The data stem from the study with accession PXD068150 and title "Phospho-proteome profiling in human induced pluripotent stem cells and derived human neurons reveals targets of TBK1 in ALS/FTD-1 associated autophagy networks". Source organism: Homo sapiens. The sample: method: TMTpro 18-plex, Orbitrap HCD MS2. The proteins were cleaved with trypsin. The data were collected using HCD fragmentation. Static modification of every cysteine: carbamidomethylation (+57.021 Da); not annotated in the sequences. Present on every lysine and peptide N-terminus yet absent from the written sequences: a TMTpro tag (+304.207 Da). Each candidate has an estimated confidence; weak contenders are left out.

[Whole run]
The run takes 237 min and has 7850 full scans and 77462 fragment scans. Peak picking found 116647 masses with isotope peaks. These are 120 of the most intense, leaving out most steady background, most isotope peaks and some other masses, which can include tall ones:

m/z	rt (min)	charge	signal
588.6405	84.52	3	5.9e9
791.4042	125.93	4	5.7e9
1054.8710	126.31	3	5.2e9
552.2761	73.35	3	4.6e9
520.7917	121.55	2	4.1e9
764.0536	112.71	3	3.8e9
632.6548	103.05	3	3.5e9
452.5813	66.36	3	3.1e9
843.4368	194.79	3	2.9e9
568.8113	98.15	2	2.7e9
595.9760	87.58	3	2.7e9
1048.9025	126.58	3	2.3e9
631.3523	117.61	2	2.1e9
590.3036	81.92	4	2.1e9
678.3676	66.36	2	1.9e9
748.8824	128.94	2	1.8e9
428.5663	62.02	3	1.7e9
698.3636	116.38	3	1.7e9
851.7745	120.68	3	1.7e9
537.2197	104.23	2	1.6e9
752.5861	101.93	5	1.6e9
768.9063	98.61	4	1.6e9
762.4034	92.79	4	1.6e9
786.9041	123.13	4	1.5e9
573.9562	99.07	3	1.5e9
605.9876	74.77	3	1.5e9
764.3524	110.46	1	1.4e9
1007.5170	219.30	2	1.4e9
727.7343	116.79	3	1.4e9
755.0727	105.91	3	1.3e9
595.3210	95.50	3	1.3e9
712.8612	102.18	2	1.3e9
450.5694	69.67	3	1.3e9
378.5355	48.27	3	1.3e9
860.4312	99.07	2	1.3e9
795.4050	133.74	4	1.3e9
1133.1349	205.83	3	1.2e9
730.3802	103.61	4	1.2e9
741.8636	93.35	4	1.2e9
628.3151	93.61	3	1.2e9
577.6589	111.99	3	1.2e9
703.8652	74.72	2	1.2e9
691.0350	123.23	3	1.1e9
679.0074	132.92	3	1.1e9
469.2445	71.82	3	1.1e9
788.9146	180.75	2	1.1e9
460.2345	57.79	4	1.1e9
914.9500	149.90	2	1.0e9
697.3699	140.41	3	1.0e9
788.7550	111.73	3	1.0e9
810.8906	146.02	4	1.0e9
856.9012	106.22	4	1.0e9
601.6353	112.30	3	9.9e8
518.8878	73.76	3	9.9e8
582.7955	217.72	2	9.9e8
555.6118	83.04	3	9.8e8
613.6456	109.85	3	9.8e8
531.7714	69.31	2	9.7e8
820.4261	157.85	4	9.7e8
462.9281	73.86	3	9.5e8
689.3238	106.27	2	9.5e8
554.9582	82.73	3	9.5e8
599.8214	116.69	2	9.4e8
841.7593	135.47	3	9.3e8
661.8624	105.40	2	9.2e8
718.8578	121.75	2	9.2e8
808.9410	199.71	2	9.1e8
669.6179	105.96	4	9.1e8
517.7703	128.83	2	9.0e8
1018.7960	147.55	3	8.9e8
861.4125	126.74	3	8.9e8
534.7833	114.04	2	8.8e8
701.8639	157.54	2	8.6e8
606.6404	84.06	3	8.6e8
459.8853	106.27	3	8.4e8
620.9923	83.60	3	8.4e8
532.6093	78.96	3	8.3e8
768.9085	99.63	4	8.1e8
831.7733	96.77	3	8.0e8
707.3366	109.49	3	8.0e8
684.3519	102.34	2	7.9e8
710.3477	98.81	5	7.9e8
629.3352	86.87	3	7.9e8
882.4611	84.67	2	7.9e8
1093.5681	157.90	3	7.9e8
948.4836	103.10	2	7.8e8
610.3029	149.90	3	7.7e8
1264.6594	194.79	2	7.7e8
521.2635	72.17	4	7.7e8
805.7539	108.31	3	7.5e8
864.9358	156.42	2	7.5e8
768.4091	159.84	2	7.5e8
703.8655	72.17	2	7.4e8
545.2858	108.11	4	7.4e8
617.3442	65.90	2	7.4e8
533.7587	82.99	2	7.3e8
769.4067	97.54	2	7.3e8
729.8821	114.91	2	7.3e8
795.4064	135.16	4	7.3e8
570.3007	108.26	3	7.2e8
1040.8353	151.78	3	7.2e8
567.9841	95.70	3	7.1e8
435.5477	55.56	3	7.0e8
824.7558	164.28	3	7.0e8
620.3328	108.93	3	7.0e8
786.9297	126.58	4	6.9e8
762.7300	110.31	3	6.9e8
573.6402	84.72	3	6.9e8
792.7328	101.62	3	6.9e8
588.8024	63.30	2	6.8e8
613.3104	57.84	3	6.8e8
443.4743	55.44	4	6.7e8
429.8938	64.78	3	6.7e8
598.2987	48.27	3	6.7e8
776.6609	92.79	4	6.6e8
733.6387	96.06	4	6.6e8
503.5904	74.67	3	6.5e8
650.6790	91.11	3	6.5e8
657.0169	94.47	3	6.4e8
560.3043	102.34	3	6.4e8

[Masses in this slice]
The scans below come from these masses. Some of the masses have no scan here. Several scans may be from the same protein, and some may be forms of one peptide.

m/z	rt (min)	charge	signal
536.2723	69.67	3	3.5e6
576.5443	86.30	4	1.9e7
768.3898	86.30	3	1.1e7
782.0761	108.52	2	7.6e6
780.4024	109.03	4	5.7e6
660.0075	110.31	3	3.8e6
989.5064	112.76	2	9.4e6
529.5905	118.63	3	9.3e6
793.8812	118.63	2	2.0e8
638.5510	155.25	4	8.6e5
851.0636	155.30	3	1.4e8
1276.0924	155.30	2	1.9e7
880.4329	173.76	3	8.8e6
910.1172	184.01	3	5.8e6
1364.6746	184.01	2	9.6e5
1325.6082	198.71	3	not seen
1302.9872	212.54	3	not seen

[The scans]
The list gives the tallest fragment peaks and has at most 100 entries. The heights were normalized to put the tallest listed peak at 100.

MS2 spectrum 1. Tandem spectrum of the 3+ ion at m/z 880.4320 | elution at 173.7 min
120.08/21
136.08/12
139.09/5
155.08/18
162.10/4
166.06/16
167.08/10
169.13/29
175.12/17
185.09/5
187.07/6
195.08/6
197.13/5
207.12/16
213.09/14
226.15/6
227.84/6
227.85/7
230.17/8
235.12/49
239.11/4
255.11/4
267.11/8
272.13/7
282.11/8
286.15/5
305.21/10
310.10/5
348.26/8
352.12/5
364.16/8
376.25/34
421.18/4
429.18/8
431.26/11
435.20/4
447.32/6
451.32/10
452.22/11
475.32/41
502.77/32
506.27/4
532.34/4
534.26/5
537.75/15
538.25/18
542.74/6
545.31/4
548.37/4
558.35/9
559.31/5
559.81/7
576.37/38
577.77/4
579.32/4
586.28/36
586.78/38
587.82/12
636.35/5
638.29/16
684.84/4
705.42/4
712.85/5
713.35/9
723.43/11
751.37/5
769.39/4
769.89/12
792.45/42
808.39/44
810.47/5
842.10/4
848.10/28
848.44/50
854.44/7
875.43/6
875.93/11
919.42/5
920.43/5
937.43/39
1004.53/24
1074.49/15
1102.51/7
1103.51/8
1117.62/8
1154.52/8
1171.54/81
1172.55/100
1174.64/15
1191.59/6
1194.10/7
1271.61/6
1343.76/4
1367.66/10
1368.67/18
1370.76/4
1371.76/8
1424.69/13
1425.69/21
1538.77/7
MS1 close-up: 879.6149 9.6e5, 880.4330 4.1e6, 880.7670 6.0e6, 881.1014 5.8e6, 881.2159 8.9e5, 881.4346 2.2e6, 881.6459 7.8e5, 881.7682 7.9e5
Assignment: AVTFS[+79.9663]PDLGPVPHEGLGEYNR (prob. 99%)
Source protein: Calmodulin-regulated spectrin-associated protein 3 (CAMSAP3, Q9P1Y5)
Ions assigned: 120.08: immonium F; 136.08: immonium Y; 155.08: internal-GP; 169.13: internal-PV-CO; 175.12: y1; 185.09: internal-PD-CO; 187.07: internal-EG; 197.13: internal-PV; 207.12: internal-PH-CO; 213.09: internal-PD; 235.12: internal-PH; 239.11: internal-HE-CO; 267.11: internal-HE; 272.13: y2-NH3; 305.21: tag ion; 348.26: a1; 364.16: internal-PHE; 376.25: b1; 421.18: internal-PHEG; 435.20: y3-NH3; 447.32: a2; 452.22: y3; 475.32: b2; 534.26: internal-PHEGL; 537.75: y9^2; 538.25: y9^2 M+1; 548.37: a3; 558.35: b3-H2O; 576.37: b3; 586.28: y10^2; 586.78: y10^2 M+1; 638.29: y5; 705.42: b4-H2O; 712.85: y13^2; 713.35: y13^2 M+1; 723.43: b4; 751.37: y6; 769.39: y14^2; 792.45: b5-H3PO4; 808.39: y7; 875.43: y16^2; 875.93: y16^2 M+1; 919.42: y8-H2O; 920.43: y8-H2O M+1; 937.43: y8; 1004.53: b7-H3PO4; 1074.49: y9; 1102.51: b7; 1103.51: b7 M+1; 1117.62: b8-H3PO4; 1154.52: y10-NH3; 1171.54: y10; 1172.55: y10 M+1; 1174.64: b9-H3PO4; 1367.66: y12; 1370.76: b11-H3PO4; 1424.69: y13; 1425.69: y13 M+1

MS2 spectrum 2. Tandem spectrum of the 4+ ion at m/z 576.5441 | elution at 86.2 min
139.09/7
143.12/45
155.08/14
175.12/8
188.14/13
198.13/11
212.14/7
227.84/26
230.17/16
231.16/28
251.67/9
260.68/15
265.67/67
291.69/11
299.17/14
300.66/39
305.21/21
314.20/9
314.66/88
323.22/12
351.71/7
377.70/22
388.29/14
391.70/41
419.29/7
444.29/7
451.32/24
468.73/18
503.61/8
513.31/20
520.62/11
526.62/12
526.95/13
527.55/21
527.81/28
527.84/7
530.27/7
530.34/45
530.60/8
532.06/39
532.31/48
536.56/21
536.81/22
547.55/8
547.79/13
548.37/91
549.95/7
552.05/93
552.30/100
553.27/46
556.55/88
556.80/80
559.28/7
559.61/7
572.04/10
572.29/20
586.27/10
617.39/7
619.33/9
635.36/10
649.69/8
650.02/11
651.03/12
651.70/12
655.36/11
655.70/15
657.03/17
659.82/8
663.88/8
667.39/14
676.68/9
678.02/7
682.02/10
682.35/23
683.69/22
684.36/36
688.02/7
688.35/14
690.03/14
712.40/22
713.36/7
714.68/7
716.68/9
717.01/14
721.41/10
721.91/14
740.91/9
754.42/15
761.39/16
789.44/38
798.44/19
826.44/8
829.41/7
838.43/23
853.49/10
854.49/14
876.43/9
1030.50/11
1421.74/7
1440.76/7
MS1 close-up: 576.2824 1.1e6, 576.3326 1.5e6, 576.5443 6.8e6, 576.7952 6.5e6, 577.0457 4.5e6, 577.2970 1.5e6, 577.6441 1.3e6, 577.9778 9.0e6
Assignment: RS[+79.9663]PGPGPSQSPRS[+79.9663]PK (prob. 90%)
Source protein: Calmodulin-regulated spectrin-associated protein 3 (CAMSAP3, Q9P1Y5)
Ions assigned: 231.16: b1^2; 265.67: b2-H3PO4^2; 305.21: tag ion; 314.20: b3-H3PO4^2; 314.66: b2^2; 391.70: b4^2; 451.32: y1; 468.73: b6^2; 530.27: b12^3; 530.34: b2-H3PO4; 530.60: b12^3 M+1; 548.37: y2; 552.05: prec-H3PO4^4; 552.30: prec-H3PO4^4 M+1; 559.28: y13^3; 572.04: prec-H2O^4; 572.29: prec-NH3^4; 617.39: y3-H3PO4; 619.33: b10-H3PO4^2; 635.36: y9-H3PO4^2; 663.88: y10-H3PO4^2; 684.36: y9^2; 712.40: y11-H3PO4^2; 740.91: y12-H3PO4^2; 761.39: y11^2; 789.44: y13-H3PO4^2; 829.41: b13-H3PO4^2; 838.43: y13^2

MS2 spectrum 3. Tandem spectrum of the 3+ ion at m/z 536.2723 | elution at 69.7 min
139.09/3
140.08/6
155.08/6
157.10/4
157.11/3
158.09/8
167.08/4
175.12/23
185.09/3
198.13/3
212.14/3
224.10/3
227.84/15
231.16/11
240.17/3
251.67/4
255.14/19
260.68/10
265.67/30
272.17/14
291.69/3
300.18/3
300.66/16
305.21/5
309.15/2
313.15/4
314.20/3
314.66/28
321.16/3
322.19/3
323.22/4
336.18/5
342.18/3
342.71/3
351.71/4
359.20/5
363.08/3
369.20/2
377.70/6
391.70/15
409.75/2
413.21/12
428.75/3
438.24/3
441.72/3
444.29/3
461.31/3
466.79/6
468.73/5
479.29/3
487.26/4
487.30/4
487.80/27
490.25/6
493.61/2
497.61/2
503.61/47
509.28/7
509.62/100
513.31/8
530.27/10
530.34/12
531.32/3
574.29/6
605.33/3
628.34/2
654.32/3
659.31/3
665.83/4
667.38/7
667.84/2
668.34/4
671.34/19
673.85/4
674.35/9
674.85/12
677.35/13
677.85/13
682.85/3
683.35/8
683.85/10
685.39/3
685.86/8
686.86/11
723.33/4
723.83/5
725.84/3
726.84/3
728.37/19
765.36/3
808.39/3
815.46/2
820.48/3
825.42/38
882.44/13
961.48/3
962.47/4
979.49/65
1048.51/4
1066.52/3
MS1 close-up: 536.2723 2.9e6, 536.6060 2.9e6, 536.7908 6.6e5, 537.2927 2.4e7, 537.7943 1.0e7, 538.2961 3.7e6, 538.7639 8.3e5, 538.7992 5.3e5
Against scan 2, this peptide measures about 696.35 Da lighter. Shared peaks include scan 2's b1^2, b2^2, b4^2 and b6^2. Shifted by that mass, divided by the ion's charge: that scan's y9^2 to 336.18 (y6^2 here), y11^2 to 413.21 (y8^2 here), y13^2 to 490.25 (y10^2 here).
Assignment: RS[+79.9663]PGPGPSQSPR (prob. 99%)
Source protein: Calmodulin-regulated spectrin-associated protein 3 (CAMSAP3, Q9P1Y5)
Ions assigned: 155.08: internal-PG; 157.10: internal-PS-CO; 157.11: y1-H2O; 158.09: y1-NH3; 167.08: internal-PS-H2O; 175.12: y1; 185.09: internal-PS; 231.16: b1^2; 255.14: y2-NH3; 265.67: b2-H3PO4^2; 272.17: y2; 305.21: tag ion; 309.15: internal-PGPG; 313.15: internal-PSQ; 314.20: b3-H3PO4^2; 314.66: b2^2; 336.18: y6^2; 342.18: y3-NH3; 342.71: b4-H3PO4^2; 359.20: y3; 391.70: b4^2; 413.21: y8^2; 441.72: y9^2; 461.31: b1; 468.73: b6^2; 487.26: y4; 490.25: y10^2; 503.61: prec-H3PO4^3; 530.27: prec-H2O^3; 530.34: b2-H3PO4; 574.29: y5; 654.32: y6-NH3; 659.31: b10-H2O^2; 671.34: y6; 728.37: y7; 765.36: b4-NH3; 808.39: y8-NH3; 825.42: y8; 882.44: y9; 961.48: y10-H2O; 962.47: y10-NH3; 979.49: y10; 1048.51: y11-H3PO4

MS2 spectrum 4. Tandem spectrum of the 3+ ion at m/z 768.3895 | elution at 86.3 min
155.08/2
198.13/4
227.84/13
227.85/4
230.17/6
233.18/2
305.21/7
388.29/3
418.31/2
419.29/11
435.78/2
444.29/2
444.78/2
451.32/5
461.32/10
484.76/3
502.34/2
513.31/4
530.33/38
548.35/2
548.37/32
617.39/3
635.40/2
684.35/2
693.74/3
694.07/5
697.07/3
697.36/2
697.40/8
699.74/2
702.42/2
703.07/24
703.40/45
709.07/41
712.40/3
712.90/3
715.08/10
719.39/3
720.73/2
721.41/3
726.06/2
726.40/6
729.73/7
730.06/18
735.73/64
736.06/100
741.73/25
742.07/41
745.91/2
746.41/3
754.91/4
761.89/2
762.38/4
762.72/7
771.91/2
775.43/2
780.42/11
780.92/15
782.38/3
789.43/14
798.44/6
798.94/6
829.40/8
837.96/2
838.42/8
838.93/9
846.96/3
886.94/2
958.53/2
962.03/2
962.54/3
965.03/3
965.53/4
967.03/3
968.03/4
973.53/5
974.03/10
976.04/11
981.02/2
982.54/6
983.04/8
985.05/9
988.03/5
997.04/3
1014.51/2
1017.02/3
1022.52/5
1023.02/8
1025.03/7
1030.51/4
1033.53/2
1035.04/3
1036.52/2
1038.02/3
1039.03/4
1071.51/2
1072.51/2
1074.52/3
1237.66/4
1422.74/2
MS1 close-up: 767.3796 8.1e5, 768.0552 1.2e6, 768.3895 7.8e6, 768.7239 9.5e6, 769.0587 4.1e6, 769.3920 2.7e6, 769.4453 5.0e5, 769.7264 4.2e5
Same neutral mass as scan 2, in a different charge state and at about the same time. Recurring here: scan 2's y1, y2, y9^2 and y13^2.
Assignment: RS[+79.9663]PGPGPSQSPRS[+79.9663]PK (prob. 95%)
Source protein: Calmodulin-regulated spectrin-associated protein 3 (CAMSAP3, Q9P1Y5)
Ions assigned: 305.21: tag ion; 435.78: y5-H3PO4^2; 451.32: y1; 461.32: b1; 484.76: y5^2; 530.33: b2-H3PO4; 548.37: y2; 617.39: y3-H3PO4; 684.35: y9^2; 697.36: y3-H2O; 712.40: y11-H3PO4^2; 712.90: y11-H3PO4^2 M+1; 735.73: prec-H3PO4^3; 736.06: prec-H3PO4^3 M+1; 745.91: b12-H3PO4^2; 746.41: b12-H3PO4^2 M+1; 762.38: prec-H2O^3; 762.72: prec-NH3^3; 782.38: b4; 789.43: y13-H3PO4^2; 829.40: b13-H3PO4^2; 838.42: y13^2; 838.93: y13^2 M+1; 1237.66: b10-H3PO4

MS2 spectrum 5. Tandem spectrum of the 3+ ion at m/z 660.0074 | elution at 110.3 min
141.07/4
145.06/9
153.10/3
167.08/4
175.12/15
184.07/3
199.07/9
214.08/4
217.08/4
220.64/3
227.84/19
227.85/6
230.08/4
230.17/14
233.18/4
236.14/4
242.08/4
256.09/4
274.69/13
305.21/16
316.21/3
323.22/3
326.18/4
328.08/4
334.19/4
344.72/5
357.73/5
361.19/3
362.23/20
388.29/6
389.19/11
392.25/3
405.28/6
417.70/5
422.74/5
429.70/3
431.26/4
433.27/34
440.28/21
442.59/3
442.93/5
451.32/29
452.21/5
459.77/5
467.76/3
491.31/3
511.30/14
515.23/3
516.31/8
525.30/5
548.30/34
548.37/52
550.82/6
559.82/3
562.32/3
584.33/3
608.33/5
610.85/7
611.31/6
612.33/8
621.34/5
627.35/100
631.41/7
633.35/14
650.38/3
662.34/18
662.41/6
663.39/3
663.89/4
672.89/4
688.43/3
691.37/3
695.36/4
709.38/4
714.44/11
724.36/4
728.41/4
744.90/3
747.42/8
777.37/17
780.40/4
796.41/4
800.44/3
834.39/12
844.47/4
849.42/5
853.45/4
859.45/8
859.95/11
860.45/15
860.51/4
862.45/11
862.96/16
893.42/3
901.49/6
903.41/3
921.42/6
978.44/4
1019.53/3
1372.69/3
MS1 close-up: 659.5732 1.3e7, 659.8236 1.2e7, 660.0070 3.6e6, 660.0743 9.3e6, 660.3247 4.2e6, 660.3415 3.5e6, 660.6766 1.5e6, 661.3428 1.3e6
Assignment: SVSSDS[+79.9663]LGPPRPAPAR (prob. 99%)
Source protein: Calmodulin-regulated spectrin-associated protein 3 (CAMSAP3, Q9P1Y5)
Ions assigned: 175.12: y1; 305.21: tag ion; 326.18: y3-NH3; 392.25: b1; 422.74: y8-NH3^2; 431.26: y8^2; 459.77: y9^2; 491.31: b2; 511.30: y5; 516.31: y10^2; 550.82: y11-H3PO4^2; 608.33: y12-H3PO4^2; 627.35: prec-H3PO4^3; 650.38: y6-NH3; 695.36: y14-H3PO4^2; 744.90: y15-H3PO4^2; 747.42: y7-NH3; 780.40: b5; 844.47: y8-NH3; 849.42: b6-H3PO4; 853.45: b15-H3PO4^2; 901.49: y9-NH3; 1019.53: b8-H3PO4

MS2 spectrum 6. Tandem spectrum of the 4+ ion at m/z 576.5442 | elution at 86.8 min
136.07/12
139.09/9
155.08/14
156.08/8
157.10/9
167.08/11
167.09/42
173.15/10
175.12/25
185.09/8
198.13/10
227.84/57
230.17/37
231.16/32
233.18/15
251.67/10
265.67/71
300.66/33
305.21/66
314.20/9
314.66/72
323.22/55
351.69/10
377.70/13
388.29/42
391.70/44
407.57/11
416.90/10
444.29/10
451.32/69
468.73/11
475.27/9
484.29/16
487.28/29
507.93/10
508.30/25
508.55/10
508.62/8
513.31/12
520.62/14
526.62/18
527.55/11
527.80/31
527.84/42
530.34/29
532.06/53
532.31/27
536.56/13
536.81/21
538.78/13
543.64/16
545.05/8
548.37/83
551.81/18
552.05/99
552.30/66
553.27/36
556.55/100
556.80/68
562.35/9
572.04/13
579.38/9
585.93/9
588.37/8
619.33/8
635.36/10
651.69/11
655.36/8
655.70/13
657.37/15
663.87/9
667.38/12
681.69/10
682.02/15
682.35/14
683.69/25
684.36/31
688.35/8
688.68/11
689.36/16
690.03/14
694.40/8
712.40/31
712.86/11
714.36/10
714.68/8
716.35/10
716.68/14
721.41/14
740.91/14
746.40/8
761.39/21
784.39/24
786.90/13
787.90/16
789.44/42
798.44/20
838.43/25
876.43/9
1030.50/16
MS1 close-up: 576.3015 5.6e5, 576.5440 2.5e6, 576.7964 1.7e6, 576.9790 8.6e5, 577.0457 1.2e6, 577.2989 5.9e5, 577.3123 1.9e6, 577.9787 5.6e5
The same precursor as scan 2. Shared peaks include that scan's b2^2, b4^2, b6^2, y1, y2, y9^2, y11^2 and y13^2.
Assignment: RS[+79.9663]PGPGPSQSPRS[+79.9663]PK (prob. 85%) or RS[+79.9663]PGPGPSQS[+79.9663]PRSPK (prob. 5%) or RS[+79.9663]PGPGPS[+79.9663]QSPRSPK (prob. 5%)
Positional isomers that this scan does not fully resolve.
Source protein: Calmodulin-regulated spectrin-associated protein 3 (CAMSAP3, Q9P1Y5)
Ions assigned for the first candidate: 231.16: b1^2; 265.67: b2-H3PO4^2; 305.21: tag ion; 314.20: b3-H3PO4^2; 314.66: b2^2; 391.70: b4^2; 451.32: y1; 468.73: b6^2; 507.93: y11^3; 530.34: b2-H3PO4; 548.37: y2; 552.05: prec-H3PO4^4; 552.30: prec-H3PO4^4 M+1; 572.04: prec-H2O^4; 585.93: b13^3; 619.33: b10-H3PO4^2; 635.36: y9-H3PO4^2; 663.87: y10-H3PO4^2; 684.36: y9^2; 712.40: y11-H3PO4^2; 712.86: y10^2; 740.91: y12-H3PO4^2; 761.39: y11^2; 789.44: y13-H3PO4^2; 838.43: y13^2

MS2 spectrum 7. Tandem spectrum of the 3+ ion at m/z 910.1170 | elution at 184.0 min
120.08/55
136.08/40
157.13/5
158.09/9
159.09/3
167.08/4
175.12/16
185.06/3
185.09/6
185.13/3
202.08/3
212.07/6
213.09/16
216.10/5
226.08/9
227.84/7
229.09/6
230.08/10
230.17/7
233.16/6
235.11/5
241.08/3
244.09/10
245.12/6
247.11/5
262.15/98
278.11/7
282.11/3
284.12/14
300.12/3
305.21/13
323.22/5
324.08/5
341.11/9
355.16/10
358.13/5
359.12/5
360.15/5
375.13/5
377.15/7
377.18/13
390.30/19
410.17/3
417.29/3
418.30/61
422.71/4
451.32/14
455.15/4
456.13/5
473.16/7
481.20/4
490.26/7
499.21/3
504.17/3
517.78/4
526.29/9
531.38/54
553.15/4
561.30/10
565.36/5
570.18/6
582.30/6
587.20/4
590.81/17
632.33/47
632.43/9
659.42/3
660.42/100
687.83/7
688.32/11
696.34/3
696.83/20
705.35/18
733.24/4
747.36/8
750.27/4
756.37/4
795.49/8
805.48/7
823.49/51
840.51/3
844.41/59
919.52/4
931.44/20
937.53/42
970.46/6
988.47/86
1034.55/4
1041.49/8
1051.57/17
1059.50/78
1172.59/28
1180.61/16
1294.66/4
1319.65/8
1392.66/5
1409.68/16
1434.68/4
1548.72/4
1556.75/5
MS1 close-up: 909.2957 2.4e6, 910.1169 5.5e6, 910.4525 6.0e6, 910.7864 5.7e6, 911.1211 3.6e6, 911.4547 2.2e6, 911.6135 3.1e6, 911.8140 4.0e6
Assignment: ILEYNNENDFLAGSPDAAIDSR (prob. 99%)
Source protein: RNA-binding protein MEX3A (MEX3A, A1L020)
Ions assigned: 120.08: immonium F; 136.08: immonium Y; 157.13: internal-LA-CO; 158.09: y1-NH3; 167.08: internal-SP-H2O; 175.12: y1; 185.09: internal-SP; 185.13: internal-LA; 202.08: internal-ND-CO; 213.09: internal-PD; 216.10: internal-AGS; 226.08: internal-NE-H2O; 229.09: internal-NN; 230.08: internal-ND; 244.09: internal-NE; 245.12: y2-NH3; 262.15: y2; 278.11: internal-YN; 282.11: internal-SPD-H2O; 284.12: internal-PDA; 300.12: internal-SPD; 305.21: tag ion; 341.11: internal-END-H2O; 355.16: internal-PDAA; 358.13: internal-NNE; 359.12: internal-END; 360.15: y3-NH3; 377.15: internal-NDF; 377.18: y3; 390.30: a1; 418.30: b1; 422.71: y8^2; 473.16: internal-NEND; 490.26: y4; 531.38: b2; 561.30: y5; 632.33: y6; 632.43: a3; 660.42: b3; 747.36: y7; 795.49: a4; 805.48: b4-H2O; 823.49: b4; 844.41: y8; 919.52: b5-H2O; 931.44: y9; 937.53: b5; 970.46: y10-H2O; 988.47: y10; 1034.55: b6-NH3; 1041.49: y11-H2O; 1051.57: b6; 1059.50: y11; 1172.59: y12; 1180.61: b7; 1294.66: b8; 1319.65: y13; 1392.66: b9-NH3; 1409.68: b9; 1434.68: y14; 1548.72: y15; 1556.75: b10

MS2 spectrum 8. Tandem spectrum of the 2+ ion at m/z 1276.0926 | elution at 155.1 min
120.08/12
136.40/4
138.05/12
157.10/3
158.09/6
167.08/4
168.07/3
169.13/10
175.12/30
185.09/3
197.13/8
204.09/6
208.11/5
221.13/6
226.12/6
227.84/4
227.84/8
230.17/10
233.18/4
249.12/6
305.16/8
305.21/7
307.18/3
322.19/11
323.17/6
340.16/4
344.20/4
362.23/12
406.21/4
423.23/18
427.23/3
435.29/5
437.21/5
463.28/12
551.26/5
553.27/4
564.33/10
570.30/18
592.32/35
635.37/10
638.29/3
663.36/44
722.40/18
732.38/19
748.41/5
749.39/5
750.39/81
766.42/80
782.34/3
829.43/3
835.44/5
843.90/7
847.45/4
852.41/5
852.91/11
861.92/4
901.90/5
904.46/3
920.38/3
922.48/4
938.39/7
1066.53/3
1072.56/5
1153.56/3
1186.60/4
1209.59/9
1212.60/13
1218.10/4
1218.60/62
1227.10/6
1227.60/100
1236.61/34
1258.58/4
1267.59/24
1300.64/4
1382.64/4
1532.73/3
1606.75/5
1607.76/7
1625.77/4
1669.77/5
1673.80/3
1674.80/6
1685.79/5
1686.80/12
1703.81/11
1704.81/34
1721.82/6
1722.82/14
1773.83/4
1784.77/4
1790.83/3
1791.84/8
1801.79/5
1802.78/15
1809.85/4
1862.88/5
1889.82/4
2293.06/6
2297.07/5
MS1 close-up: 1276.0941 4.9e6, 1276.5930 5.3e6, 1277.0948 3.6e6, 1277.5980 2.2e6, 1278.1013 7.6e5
Assignment: GTEASPPQNNSGSSS[+79.9663]PVFTFR (prob. 95%)
Source protein: Calmodulin-regulated spectrin-associated protein 3 (CAMSAP3, Q9P1Y5)
Ions assigned: 120.08: immonium F; 157.10: internal-SP-CO; 158.09: y1-NH3; 167.08: internal-SP-H2O; 169.13: internal-PV-CO; 175.12: y1; 185.09: internal-SP; 197.13: internal-PV; 221.13: internal-FT-CO; 226.12: internal-PQ; 249.12: internal-FT; 305.16: y2-NH3; 305.21: tag ion; 322.19: y2; 323.17: internal-PPQ; 340.16: internal-PQN; 344.20: internal-PVF; 362.23: b1; 406.21: y3-NH3; 423.23: y3; 435.29: a2; 437.21: internal-PPQN; 463.28: b2; 551.26: internal-PPQNN; 553.27: y4-NH3; 564.33: a3; 570.30: y4; 592.32: b3; 635.37: a4; 638.29: internal-PPQNNS; 663.36: b4; 722.40: a5; 732.38: b5-H2O; 748.41: y6-H2O; 749.39: y6-NH3; 750.39: b5; 766.42: y6; 829.43: b6-H2O; 835.44: y7-H3PO4; 847.45: b6; 852.41: y16-H3PO4^2; 922.48: y8-H3PO4; 1066.53: y10-H3PO4; 1072.56: b8; 1153.56: y11-H3PO4; 1186.60: b9; 1227.10: prec-H3PO4^2; 1267.59: prec-NH3^2; 1300.64: b10; 1606.75: y15-H3PO4; 1607.76: y15-H3PO4 M+1; 1703.81: y16-H3PO4; 1784.77: y16-NH3; 1790.83: y17-H3PO4; 1801.79: y16

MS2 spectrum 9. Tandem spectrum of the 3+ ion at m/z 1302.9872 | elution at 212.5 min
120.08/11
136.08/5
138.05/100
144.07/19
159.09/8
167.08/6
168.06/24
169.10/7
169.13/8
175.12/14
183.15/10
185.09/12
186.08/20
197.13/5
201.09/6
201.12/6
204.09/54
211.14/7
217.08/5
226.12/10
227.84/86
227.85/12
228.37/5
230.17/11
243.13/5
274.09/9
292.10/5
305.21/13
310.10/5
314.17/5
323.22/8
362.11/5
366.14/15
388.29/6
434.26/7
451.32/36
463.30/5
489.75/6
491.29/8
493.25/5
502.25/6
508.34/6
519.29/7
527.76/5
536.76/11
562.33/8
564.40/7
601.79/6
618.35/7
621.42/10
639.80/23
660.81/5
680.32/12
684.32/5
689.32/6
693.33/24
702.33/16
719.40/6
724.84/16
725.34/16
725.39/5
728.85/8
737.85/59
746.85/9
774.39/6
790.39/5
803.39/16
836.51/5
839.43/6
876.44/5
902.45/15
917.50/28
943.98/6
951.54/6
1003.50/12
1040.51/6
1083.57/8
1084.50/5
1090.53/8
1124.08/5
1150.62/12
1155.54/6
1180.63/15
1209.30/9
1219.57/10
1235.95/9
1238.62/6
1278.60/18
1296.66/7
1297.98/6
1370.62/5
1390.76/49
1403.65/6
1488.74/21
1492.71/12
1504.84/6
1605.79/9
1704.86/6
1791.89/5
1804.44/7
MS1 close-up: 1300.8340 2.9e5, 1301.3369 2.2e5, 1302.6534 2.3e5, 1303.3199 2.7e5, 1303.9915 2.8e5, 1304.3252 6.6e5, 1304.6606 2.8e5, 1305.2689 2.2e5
Assignment: no reliable match

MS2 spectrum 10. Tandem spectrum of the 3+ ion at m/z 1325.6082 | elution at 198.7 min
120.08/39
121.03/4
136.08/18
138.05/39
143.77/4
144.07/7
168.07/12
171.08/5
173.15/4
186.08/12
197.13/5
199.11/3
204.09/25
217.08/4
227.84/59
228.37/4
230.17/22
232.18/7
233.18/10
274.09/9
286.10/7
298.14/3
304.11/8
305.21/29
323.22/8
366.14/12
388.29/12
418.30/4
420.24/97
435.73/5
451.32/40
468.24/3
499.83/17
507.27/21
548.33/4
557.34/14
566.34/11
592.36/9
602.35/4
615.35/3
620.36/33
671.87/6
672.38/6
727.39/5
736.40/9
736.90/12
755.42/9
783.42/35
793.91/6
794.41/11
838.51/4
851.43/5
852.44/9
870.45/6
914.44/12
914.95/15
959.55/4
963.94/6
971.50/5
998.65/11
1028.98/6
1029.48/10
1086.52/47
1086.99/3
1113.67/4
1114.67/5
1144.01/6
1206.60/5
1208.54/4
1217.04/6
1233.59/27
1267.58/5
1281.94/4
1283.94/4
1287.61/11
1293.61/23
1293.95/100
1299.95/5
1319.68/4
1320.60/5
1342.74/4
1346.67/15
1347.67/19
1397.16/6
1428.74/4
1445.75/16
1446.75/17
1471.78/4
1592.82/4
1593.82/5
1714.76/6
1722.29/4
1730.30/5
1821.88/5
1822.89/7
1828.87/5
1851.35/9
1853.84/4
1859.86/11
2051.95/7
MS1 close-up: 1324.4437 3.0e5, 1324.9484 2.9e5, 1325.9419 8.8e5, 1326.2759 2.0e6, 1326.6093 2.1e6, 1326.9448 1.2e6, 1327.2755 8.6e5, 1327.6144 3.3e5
Assignment: NSLYSTDFIVFNDNDGS[+79.9663]DDENDDKDK (prob. 85%) or something unlisted (prob. 15%)
Source protein: Zinc finger protein 292 (ZNF292, O60281)
Ions assigned: 120.08: immonium F; 136.08: immonium Y; 305.21: tag ion; 451.32: y1; 499.83: y3^2; 548.33: y2-H2O; 557.34: y4^2; 566.34: y2; 602.35: b3-NH3; 671.87: y6^2; 672.38: y6^2 M+1; 727.39: y7-H2O^2; 736.40: y7^2; 736.90: y7^2 M+1; 793.91: y8^2; 851.43: y9^2; 852.44: b5-NH3; 914.44: y11-H3PO4^2; 914.95: y11-H3PO4^2 M+1; 998.65: y3; 1028.98: y13-H3PO4^2; 1029.48: y13-H3PO4^2 M+1; 1113.67: y4; 1114.67: y4 M+1; 1217.04: y16-H3PO4^2; 1342.74: y6; 1471.78: y7

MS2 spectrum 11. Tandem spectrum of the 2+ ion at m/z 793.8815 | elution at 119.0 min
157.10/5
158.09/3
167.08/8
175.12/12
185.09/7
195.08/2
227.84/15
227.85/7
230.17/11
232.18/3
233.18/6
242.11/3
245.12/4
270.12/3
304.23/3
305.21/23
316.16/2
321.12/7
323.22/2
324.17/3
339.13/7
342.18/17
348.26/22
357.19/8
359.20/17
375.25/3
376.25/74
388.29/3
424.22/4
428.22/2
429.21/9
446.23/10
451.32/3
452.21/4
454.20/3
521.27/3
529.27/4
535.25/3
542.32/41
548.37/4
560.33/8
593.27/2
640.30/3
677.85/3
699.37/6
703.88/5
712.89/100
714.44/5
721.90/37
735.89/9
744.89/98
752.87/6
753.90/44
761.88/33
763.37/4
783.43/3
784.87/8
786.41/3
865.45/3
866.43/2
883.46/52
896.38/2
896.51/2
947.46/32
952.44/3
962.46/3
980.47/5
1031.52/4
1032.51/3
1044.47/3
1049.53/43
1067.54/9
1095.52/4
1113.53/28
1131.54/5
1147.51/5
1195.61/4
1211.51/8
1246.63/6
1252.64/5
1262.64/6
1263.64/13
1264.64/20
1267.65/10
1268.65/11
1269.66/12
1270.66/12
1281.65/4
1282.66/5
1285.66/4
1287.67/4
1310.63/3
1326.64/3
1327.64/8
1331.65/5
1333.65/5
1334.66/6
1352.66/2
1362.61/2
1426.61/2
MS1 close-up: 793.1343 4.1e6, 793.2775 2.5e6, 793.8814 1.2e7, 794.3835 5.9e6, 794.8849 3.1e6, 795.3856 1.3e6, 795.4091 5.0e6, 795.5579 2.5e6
Assignment: APS[+79.9663]PSGLM[+15.9949]SPSR (prob. 99%)
Source protein: Calmodulin-regulated spectrin-associated protein 3 (CAMSAP3, Q9P1Y5)
Ions assigned: 158.09: y1-NH3; 175.12: y1; 242.11: internal-PSG; 245.12: y2-NH3; 305.21: tag ion; 342.18: y3-NH3; 348.26: a1; 359.20: y3; 376.25: b1; 428.22: y4-H2O; 429.21: y4-NH3; 446.23: y4; 529.27: y5-CH4SO; 542.32: b3-H3PO4; 593.27: y5; 640.30: b3; 699.37: y7-CH4SO; 744.89: prec-H3PO4^2; 761.88: prec-CH4SO^2; 763.37: y7; 783.43: b6-H3PO4; 784.87: prec-H2O^2; 786.41: y8-CH4SO; 883.46: y9-CH4SO; 896.51: b7-H3PO4; 947.46: y9; 1113.53: y11-H3PO4; 1147.51: y11-CH4SO; 1211.51: y11

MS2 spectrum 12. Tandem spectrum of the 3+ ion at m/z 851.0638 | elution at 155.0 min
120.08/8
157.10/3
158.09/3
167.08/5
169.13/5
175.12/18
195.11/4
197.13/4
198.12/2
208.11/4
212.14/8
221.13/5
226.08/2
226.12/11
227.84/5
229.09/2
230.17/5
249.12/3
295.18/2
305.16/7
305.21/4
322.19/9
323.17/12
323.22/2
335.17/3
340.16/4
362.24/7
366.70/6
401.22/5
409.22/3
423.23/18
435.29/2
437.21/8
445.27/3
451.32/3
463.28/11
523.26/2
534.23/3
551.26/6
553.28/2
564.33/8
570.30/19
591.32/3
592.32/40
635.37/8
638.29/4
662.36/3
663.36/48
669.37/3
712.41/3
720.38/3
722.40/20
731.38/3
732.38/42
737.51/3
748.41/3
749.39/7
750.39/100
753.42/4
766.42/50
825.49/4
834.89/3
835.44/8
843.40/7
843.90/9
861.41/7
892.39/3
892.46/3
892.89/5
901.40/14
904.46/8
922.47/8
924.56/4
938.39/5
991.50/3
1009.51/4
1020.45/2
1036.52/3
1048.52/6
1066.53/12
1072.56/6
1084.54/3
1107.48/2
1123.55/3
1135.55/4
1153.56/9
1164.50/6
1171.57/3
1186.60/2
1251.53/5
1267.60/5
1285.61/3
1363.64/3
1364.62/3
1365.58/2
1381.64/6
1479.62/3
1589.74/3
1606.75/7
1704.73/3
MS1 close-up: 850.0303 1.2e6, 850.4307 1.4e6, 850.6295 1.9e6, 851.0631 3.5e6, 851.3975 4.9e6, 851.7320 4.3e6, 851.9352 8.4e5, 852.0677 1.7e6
Same neutral mass as scan 8, at another charge and at about the same time. Shared peaks include that scan's b5, b8, b9, y1, y2, y3, y4 and y6.
Assignment: GTEASPPQNNSGSSS[+79.9663]PVFTFR (prob. 95%)
Source protein: Calmodulin-regulated spectrin-associated protein 3 (CAMSAP3, Q9P1Y5)
Ions assigned: 120.08: immonium F; 158.09: y1-NH3; 169.13: internal-PV-CO; 175.12: y1; 195.11: internal-PP; 197.13: internal-PV; 198.12: internal-PQ-CO; 221.13: internal-FT-CO; 226.12: internal-PQ; 229.09: internal-NN; 249.12: internal-FT; 305.16: y2-NH3; 305.21: tag ion; 322.19: y2; 323.17: internal-PPQ; 340.16: internal-PQN; 362.24: b1; 423.23: y3; 435.29: a2; 437.21: internal-PPQN; 445.27: b2-H2O; 463.28: b2; 551.26: internal-PPQNN; 553.28: y4-NH3; 564.33: a3; 570.30: y4; 592.32: b3; 635.37: a4; 638.29: internal-PPQNNS; 663.36: b4; 669.37: y5; 722.40: a5; 732.38: b5-H2O; 748.41: y6-H2O; 749.39: y6-NH3; 750.39: b5; 766.42: y6; 835.44: y7-H3PO4; 892.39: y16-H2O^2; 892.89: y16-NH3^2; 901.40: y16^2; 922.47: y8-H3PO4; 1009.51: y9-H3PO4; 1020.45: y8; 1066.53: y10-H3PO4; 1072.56: b8; 1107.48: y9; 1153.56: y11-H3PO4; 1164.50: y10; 1186.60: b9; 1251.53: y11; 1267.60: y12-H3PO4; 1365.58: y12; 1381.64: y13-H3PO4; 1479.62: y13; 1606.75: y15-H3PO4; 1704.73: y15

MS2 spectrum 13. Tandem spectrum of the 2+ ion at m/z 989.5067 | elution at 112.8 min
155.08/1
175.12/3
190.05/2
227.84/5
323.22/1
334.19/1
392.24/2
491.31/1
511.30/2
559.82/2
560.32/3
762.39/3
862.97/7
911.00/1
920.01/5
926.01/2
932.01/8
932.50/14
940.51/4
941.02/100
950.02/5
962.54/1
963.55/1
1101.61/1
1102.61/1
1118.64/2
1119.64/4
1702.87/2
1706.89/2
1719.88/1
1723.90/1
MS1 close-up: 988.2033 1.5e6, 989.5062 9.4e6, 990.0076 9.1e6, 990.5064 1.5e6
The same neutral mass as scan 5, at another charge, but 2 min later. A modification may sit on another residue here, which would move the fragments between the two sites. Recurring here: that scan's b1, b2, y1 and y5.
Assignment: SVS[+79.9663]SDSLGPPRPAPAR (prob. 65%) or SVSS[+79.9663]DSLGPPRPAPAR (prob. 25%)
Positional isomers that this scan does not fully resolve.
Source protein: Calmodulin-regulated spectrin-associated protein 3 (CAMSAP3, Q9P1Y5)
Ions assigned for the first candidate: 175.12: y1; 392.24: b1; 491.31: b2; 511.30: y5; 559.82: y11^2; 762.39: b5-H3PO4; 940.51: prec-H3PO4^2; 1101.61: y11-NH3; 1102.61: y11-NH3 M+1; 1118.64: y11

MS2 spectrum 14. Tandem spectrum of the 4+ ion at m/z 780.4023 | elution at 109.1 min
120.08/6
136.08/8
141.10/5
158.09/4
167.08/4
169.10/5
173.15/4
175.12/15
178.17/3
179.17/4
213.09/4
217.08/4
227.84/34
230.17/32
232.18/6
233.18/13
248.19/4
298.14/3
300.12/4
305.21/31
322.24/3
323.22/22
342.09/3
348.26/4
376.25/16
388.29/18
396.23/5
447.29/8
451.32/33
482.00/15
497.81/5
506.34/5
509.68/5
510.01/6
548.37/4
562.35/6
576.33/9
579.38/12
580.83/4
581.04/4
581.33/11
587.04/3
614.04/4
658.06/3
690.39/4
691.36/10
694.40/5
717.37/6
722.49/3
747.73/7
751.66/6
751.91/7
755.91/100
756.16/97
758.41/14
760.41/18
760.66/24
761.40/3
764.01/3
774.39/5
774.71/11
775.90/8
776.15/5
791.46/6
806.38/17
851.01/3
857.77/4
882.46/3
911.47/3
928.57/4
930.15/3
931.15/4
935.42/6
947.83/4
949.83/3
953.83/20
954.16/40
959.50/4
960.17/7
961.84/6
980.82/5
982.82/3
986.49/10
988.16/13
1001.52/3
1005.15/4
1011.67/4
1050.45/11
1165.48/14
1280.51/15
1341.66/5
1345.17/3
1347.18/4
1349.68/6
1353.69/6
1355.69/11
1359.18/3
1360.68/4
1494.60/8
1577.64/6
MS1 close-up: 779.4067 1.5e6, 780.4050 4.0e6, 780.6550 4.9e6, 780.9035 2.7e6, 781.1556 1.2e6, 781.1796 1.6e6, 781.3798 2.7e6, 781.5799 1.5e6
Assignment: AAEDDEDDDVDT[+79.9663]KKQK (prob. 99%)
Source protein: Prothymosin alpha (PTMA, P06454)
Ions assigned: 305.21: tag ion; 348.26: a1; 376.25: b1; 447.29: b2; 451.32: y1; 482.00: y4^3; 506.34: y3^2; 562.35: y2-NH3; 576.33: b3; 579.38: y2; 690.39: y9^3; 691.36: b4; 722.49: y4^2; 755.91: prec-H3PO4^4; 756.16: prec-H3PO4^4 M+1; 764.01: y5-H3PO4^2; 775.90: prec-H2O^4; 776.15: prec-H2O^4 M+1; 806.38: b5; 928.57: y8-H3PO4^2; 935.42: b6; 1011.67: y3; 1050.45: b7; 1165.48: b8; 1280.51: b9; 1494.60: b11; 1577.64: b12-H3PO4

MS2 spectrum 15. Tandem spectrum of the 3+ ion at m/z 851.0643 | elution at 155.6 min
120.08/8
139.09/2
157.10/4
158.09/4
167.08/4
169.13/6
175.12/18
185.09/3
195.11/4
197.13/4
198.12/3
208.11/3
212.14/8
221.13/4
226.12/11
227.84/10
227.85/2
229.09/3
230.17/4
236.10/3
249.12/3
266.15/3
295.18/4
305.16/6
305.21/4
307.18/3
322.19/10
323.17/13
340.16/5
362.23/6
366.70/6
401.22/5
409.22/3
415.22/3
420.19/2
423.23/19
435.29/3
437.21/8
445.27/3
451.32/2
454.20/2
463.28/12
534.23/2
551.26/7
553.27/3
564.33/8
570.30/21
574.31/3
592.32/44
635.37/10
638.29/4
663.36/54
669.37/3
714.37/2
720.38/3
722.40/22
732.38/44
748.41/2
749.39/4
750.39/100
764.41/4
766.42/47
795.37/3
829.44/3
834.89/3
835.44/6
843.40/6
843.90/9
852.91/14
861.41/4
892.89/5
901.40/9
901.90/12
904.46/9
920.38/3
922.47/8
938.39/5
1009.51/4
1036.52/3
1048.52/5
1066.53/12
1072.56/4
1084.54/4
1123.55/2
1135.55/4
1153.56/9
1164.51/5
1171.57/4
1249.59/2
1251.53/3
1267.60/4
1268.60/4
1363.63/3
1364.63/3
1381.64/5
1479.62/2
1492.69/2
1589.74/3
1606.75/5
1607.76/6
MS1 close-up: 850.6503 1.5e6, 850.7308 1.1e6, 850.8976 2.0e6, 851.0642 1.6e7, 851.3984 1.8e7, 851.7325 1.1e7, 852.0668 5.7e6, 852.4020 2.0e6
Same neutral mass as scan 8, at another charge and at about the same time. Recurring here: that scan's b4, b5, b8, y1, y2, y3, y4 and y6.
Assignment: GTEASPPQNNSGSSS[+79.9663]PVFTFR (prob. 95%)
Source protein: Calmodulin-regulated spectrin-associated protein 3 (CAMSAP3, Q9P1Y5)
Ions assigned: 120.08: immonium F; 157.10: internal-SP-CO; 158.09: y1-NH3; 167.08: internal-SP-H2O; 169.13: internal-PV-CO; 175.12: y1; 185.09: internal-SP; 195.11: internal-PP; 197.13: internal-PV; 198.12: internal-PQ-CO; 221.13: internal-FT-CO; 226.12: internal-PQ; 229.09: internal-NN; 249.12: internal-FT; 305.16: y2-NH3; 305.21: tag ion; 322.19: y2; 323.17: internal-PPQ; 340.16: internal-PQN; 362.23: b1; 423.23: y3; 435.29: a2; 437.21: internal-PPQN; 445.27: b2-H2O; 454.20: internal-PQNN; 463.28: b2; 551.26: internal-PPQNN; 553.27: y4-NH3; 564.33: a3; 570.30: y4; 574.31: b3-H2O; 592.32: b3; 635.37: a4; 638.29: internal-PPQNNS; 663.36: b4; 669.37: y5; 722.40: a5; 732.38: b5-H2O; 748.41: y6-H2O; 749.39: y6-NH3; 750.39: b5; 766.42: y6; 829.44: b6-H2O; 835.44: y7-H3PO4; 892.89: y16-NH3^2; 901.40: y16^2; 901.90: y16^2 M+1; 922.47: y8-H3PO4; 1009.51: y9-H3PO4; 1066.53: y10-H3PO4; 1072.56: b8; 1153.56: y11-H3PO4; 1164.51: y10; 1251.53: y11; 1267.60: y12-H3PO4; 1268.60: y12-H3PO4 M+1; 1381.64: y13-H3PO4; 1479.62: y13; 1606.75: y15-H3PO4; 1607.76: y15-H3PO4 M+1

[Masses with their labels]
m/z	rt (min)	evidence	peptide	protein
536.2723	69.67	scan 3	RS[+79.9663]PGPGPSQSPR	CAMSAP3
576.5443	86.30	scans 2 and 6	RS[+79.9663]PGPGPSQSPRS[+79.9663]PK	CAMSAP3
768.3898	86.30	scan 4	RS[+79.9663]PGPGPSQSPRS[+79.9663]PK	CAMSAP3
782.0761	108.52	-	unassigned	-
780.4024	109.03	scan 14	AAEDDEDDDVDT[+79.9663]KKQK	PTMA
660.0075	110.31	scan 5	SVSSDS[+79.9663]LGPPRPAPAR	CAMSAP3
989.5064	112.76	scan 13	SVS[+79.9663]SDSLGPPRPAPAR (site uncertain)	CAMSAP3
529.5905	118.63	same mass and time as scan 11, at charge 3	APS[+79.9663]PSGLM[+15.9949]SPSR	CAMSAP3
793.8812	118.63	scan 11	APS[+79.9663]PSGLM[+15.9949]SPSR	CAMSAP3
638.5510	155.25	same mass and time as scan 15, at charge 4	GTEASPPQNNSGSSS[+79.9663]PVFTFR	CAMSAP3
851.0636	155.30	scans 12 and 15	GTEASPPQNNSGSSS[+79.9663]PVFTFR	CAMSAP3
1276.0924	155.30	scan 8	GTEASPPQNNSGSSS[+79.9663]PVFTFR	CAMSAP3
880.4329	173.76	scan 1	AVTFS[+79.9663]PDLGPVPHEGLGEYNR	CAMSAP3
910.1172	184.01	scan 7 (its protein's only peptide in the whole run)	ILEYNNENDFLAGSPDAAIDSR	MEX3A (rests on one peptide)
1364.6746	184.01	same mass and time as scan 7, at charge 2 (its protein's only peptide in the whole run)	ILEYNNENDFLAGSPDAAIDSR	MEX3A (rests on one peptide)
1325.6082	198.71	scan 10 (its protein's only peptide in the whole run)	NSLYSTDFIVFNDNDGS[+79.9663]DDENDDKDK	ZNF292 (rests on one peptide)
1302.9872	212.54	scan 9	unassigned	-

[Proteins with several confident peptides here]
- Scans 1, 2, 3, 4, 5, 6, 8, 11, 12, 13 and 15: 6 peptides of Calmodulin-regulated spectrin-associated protein 3 (CAMSAP3, Q9P1Y5). These scans cover residues 337-357, 429-444, 681-701, 768-782 and 1072-1083 of its 1249 residues.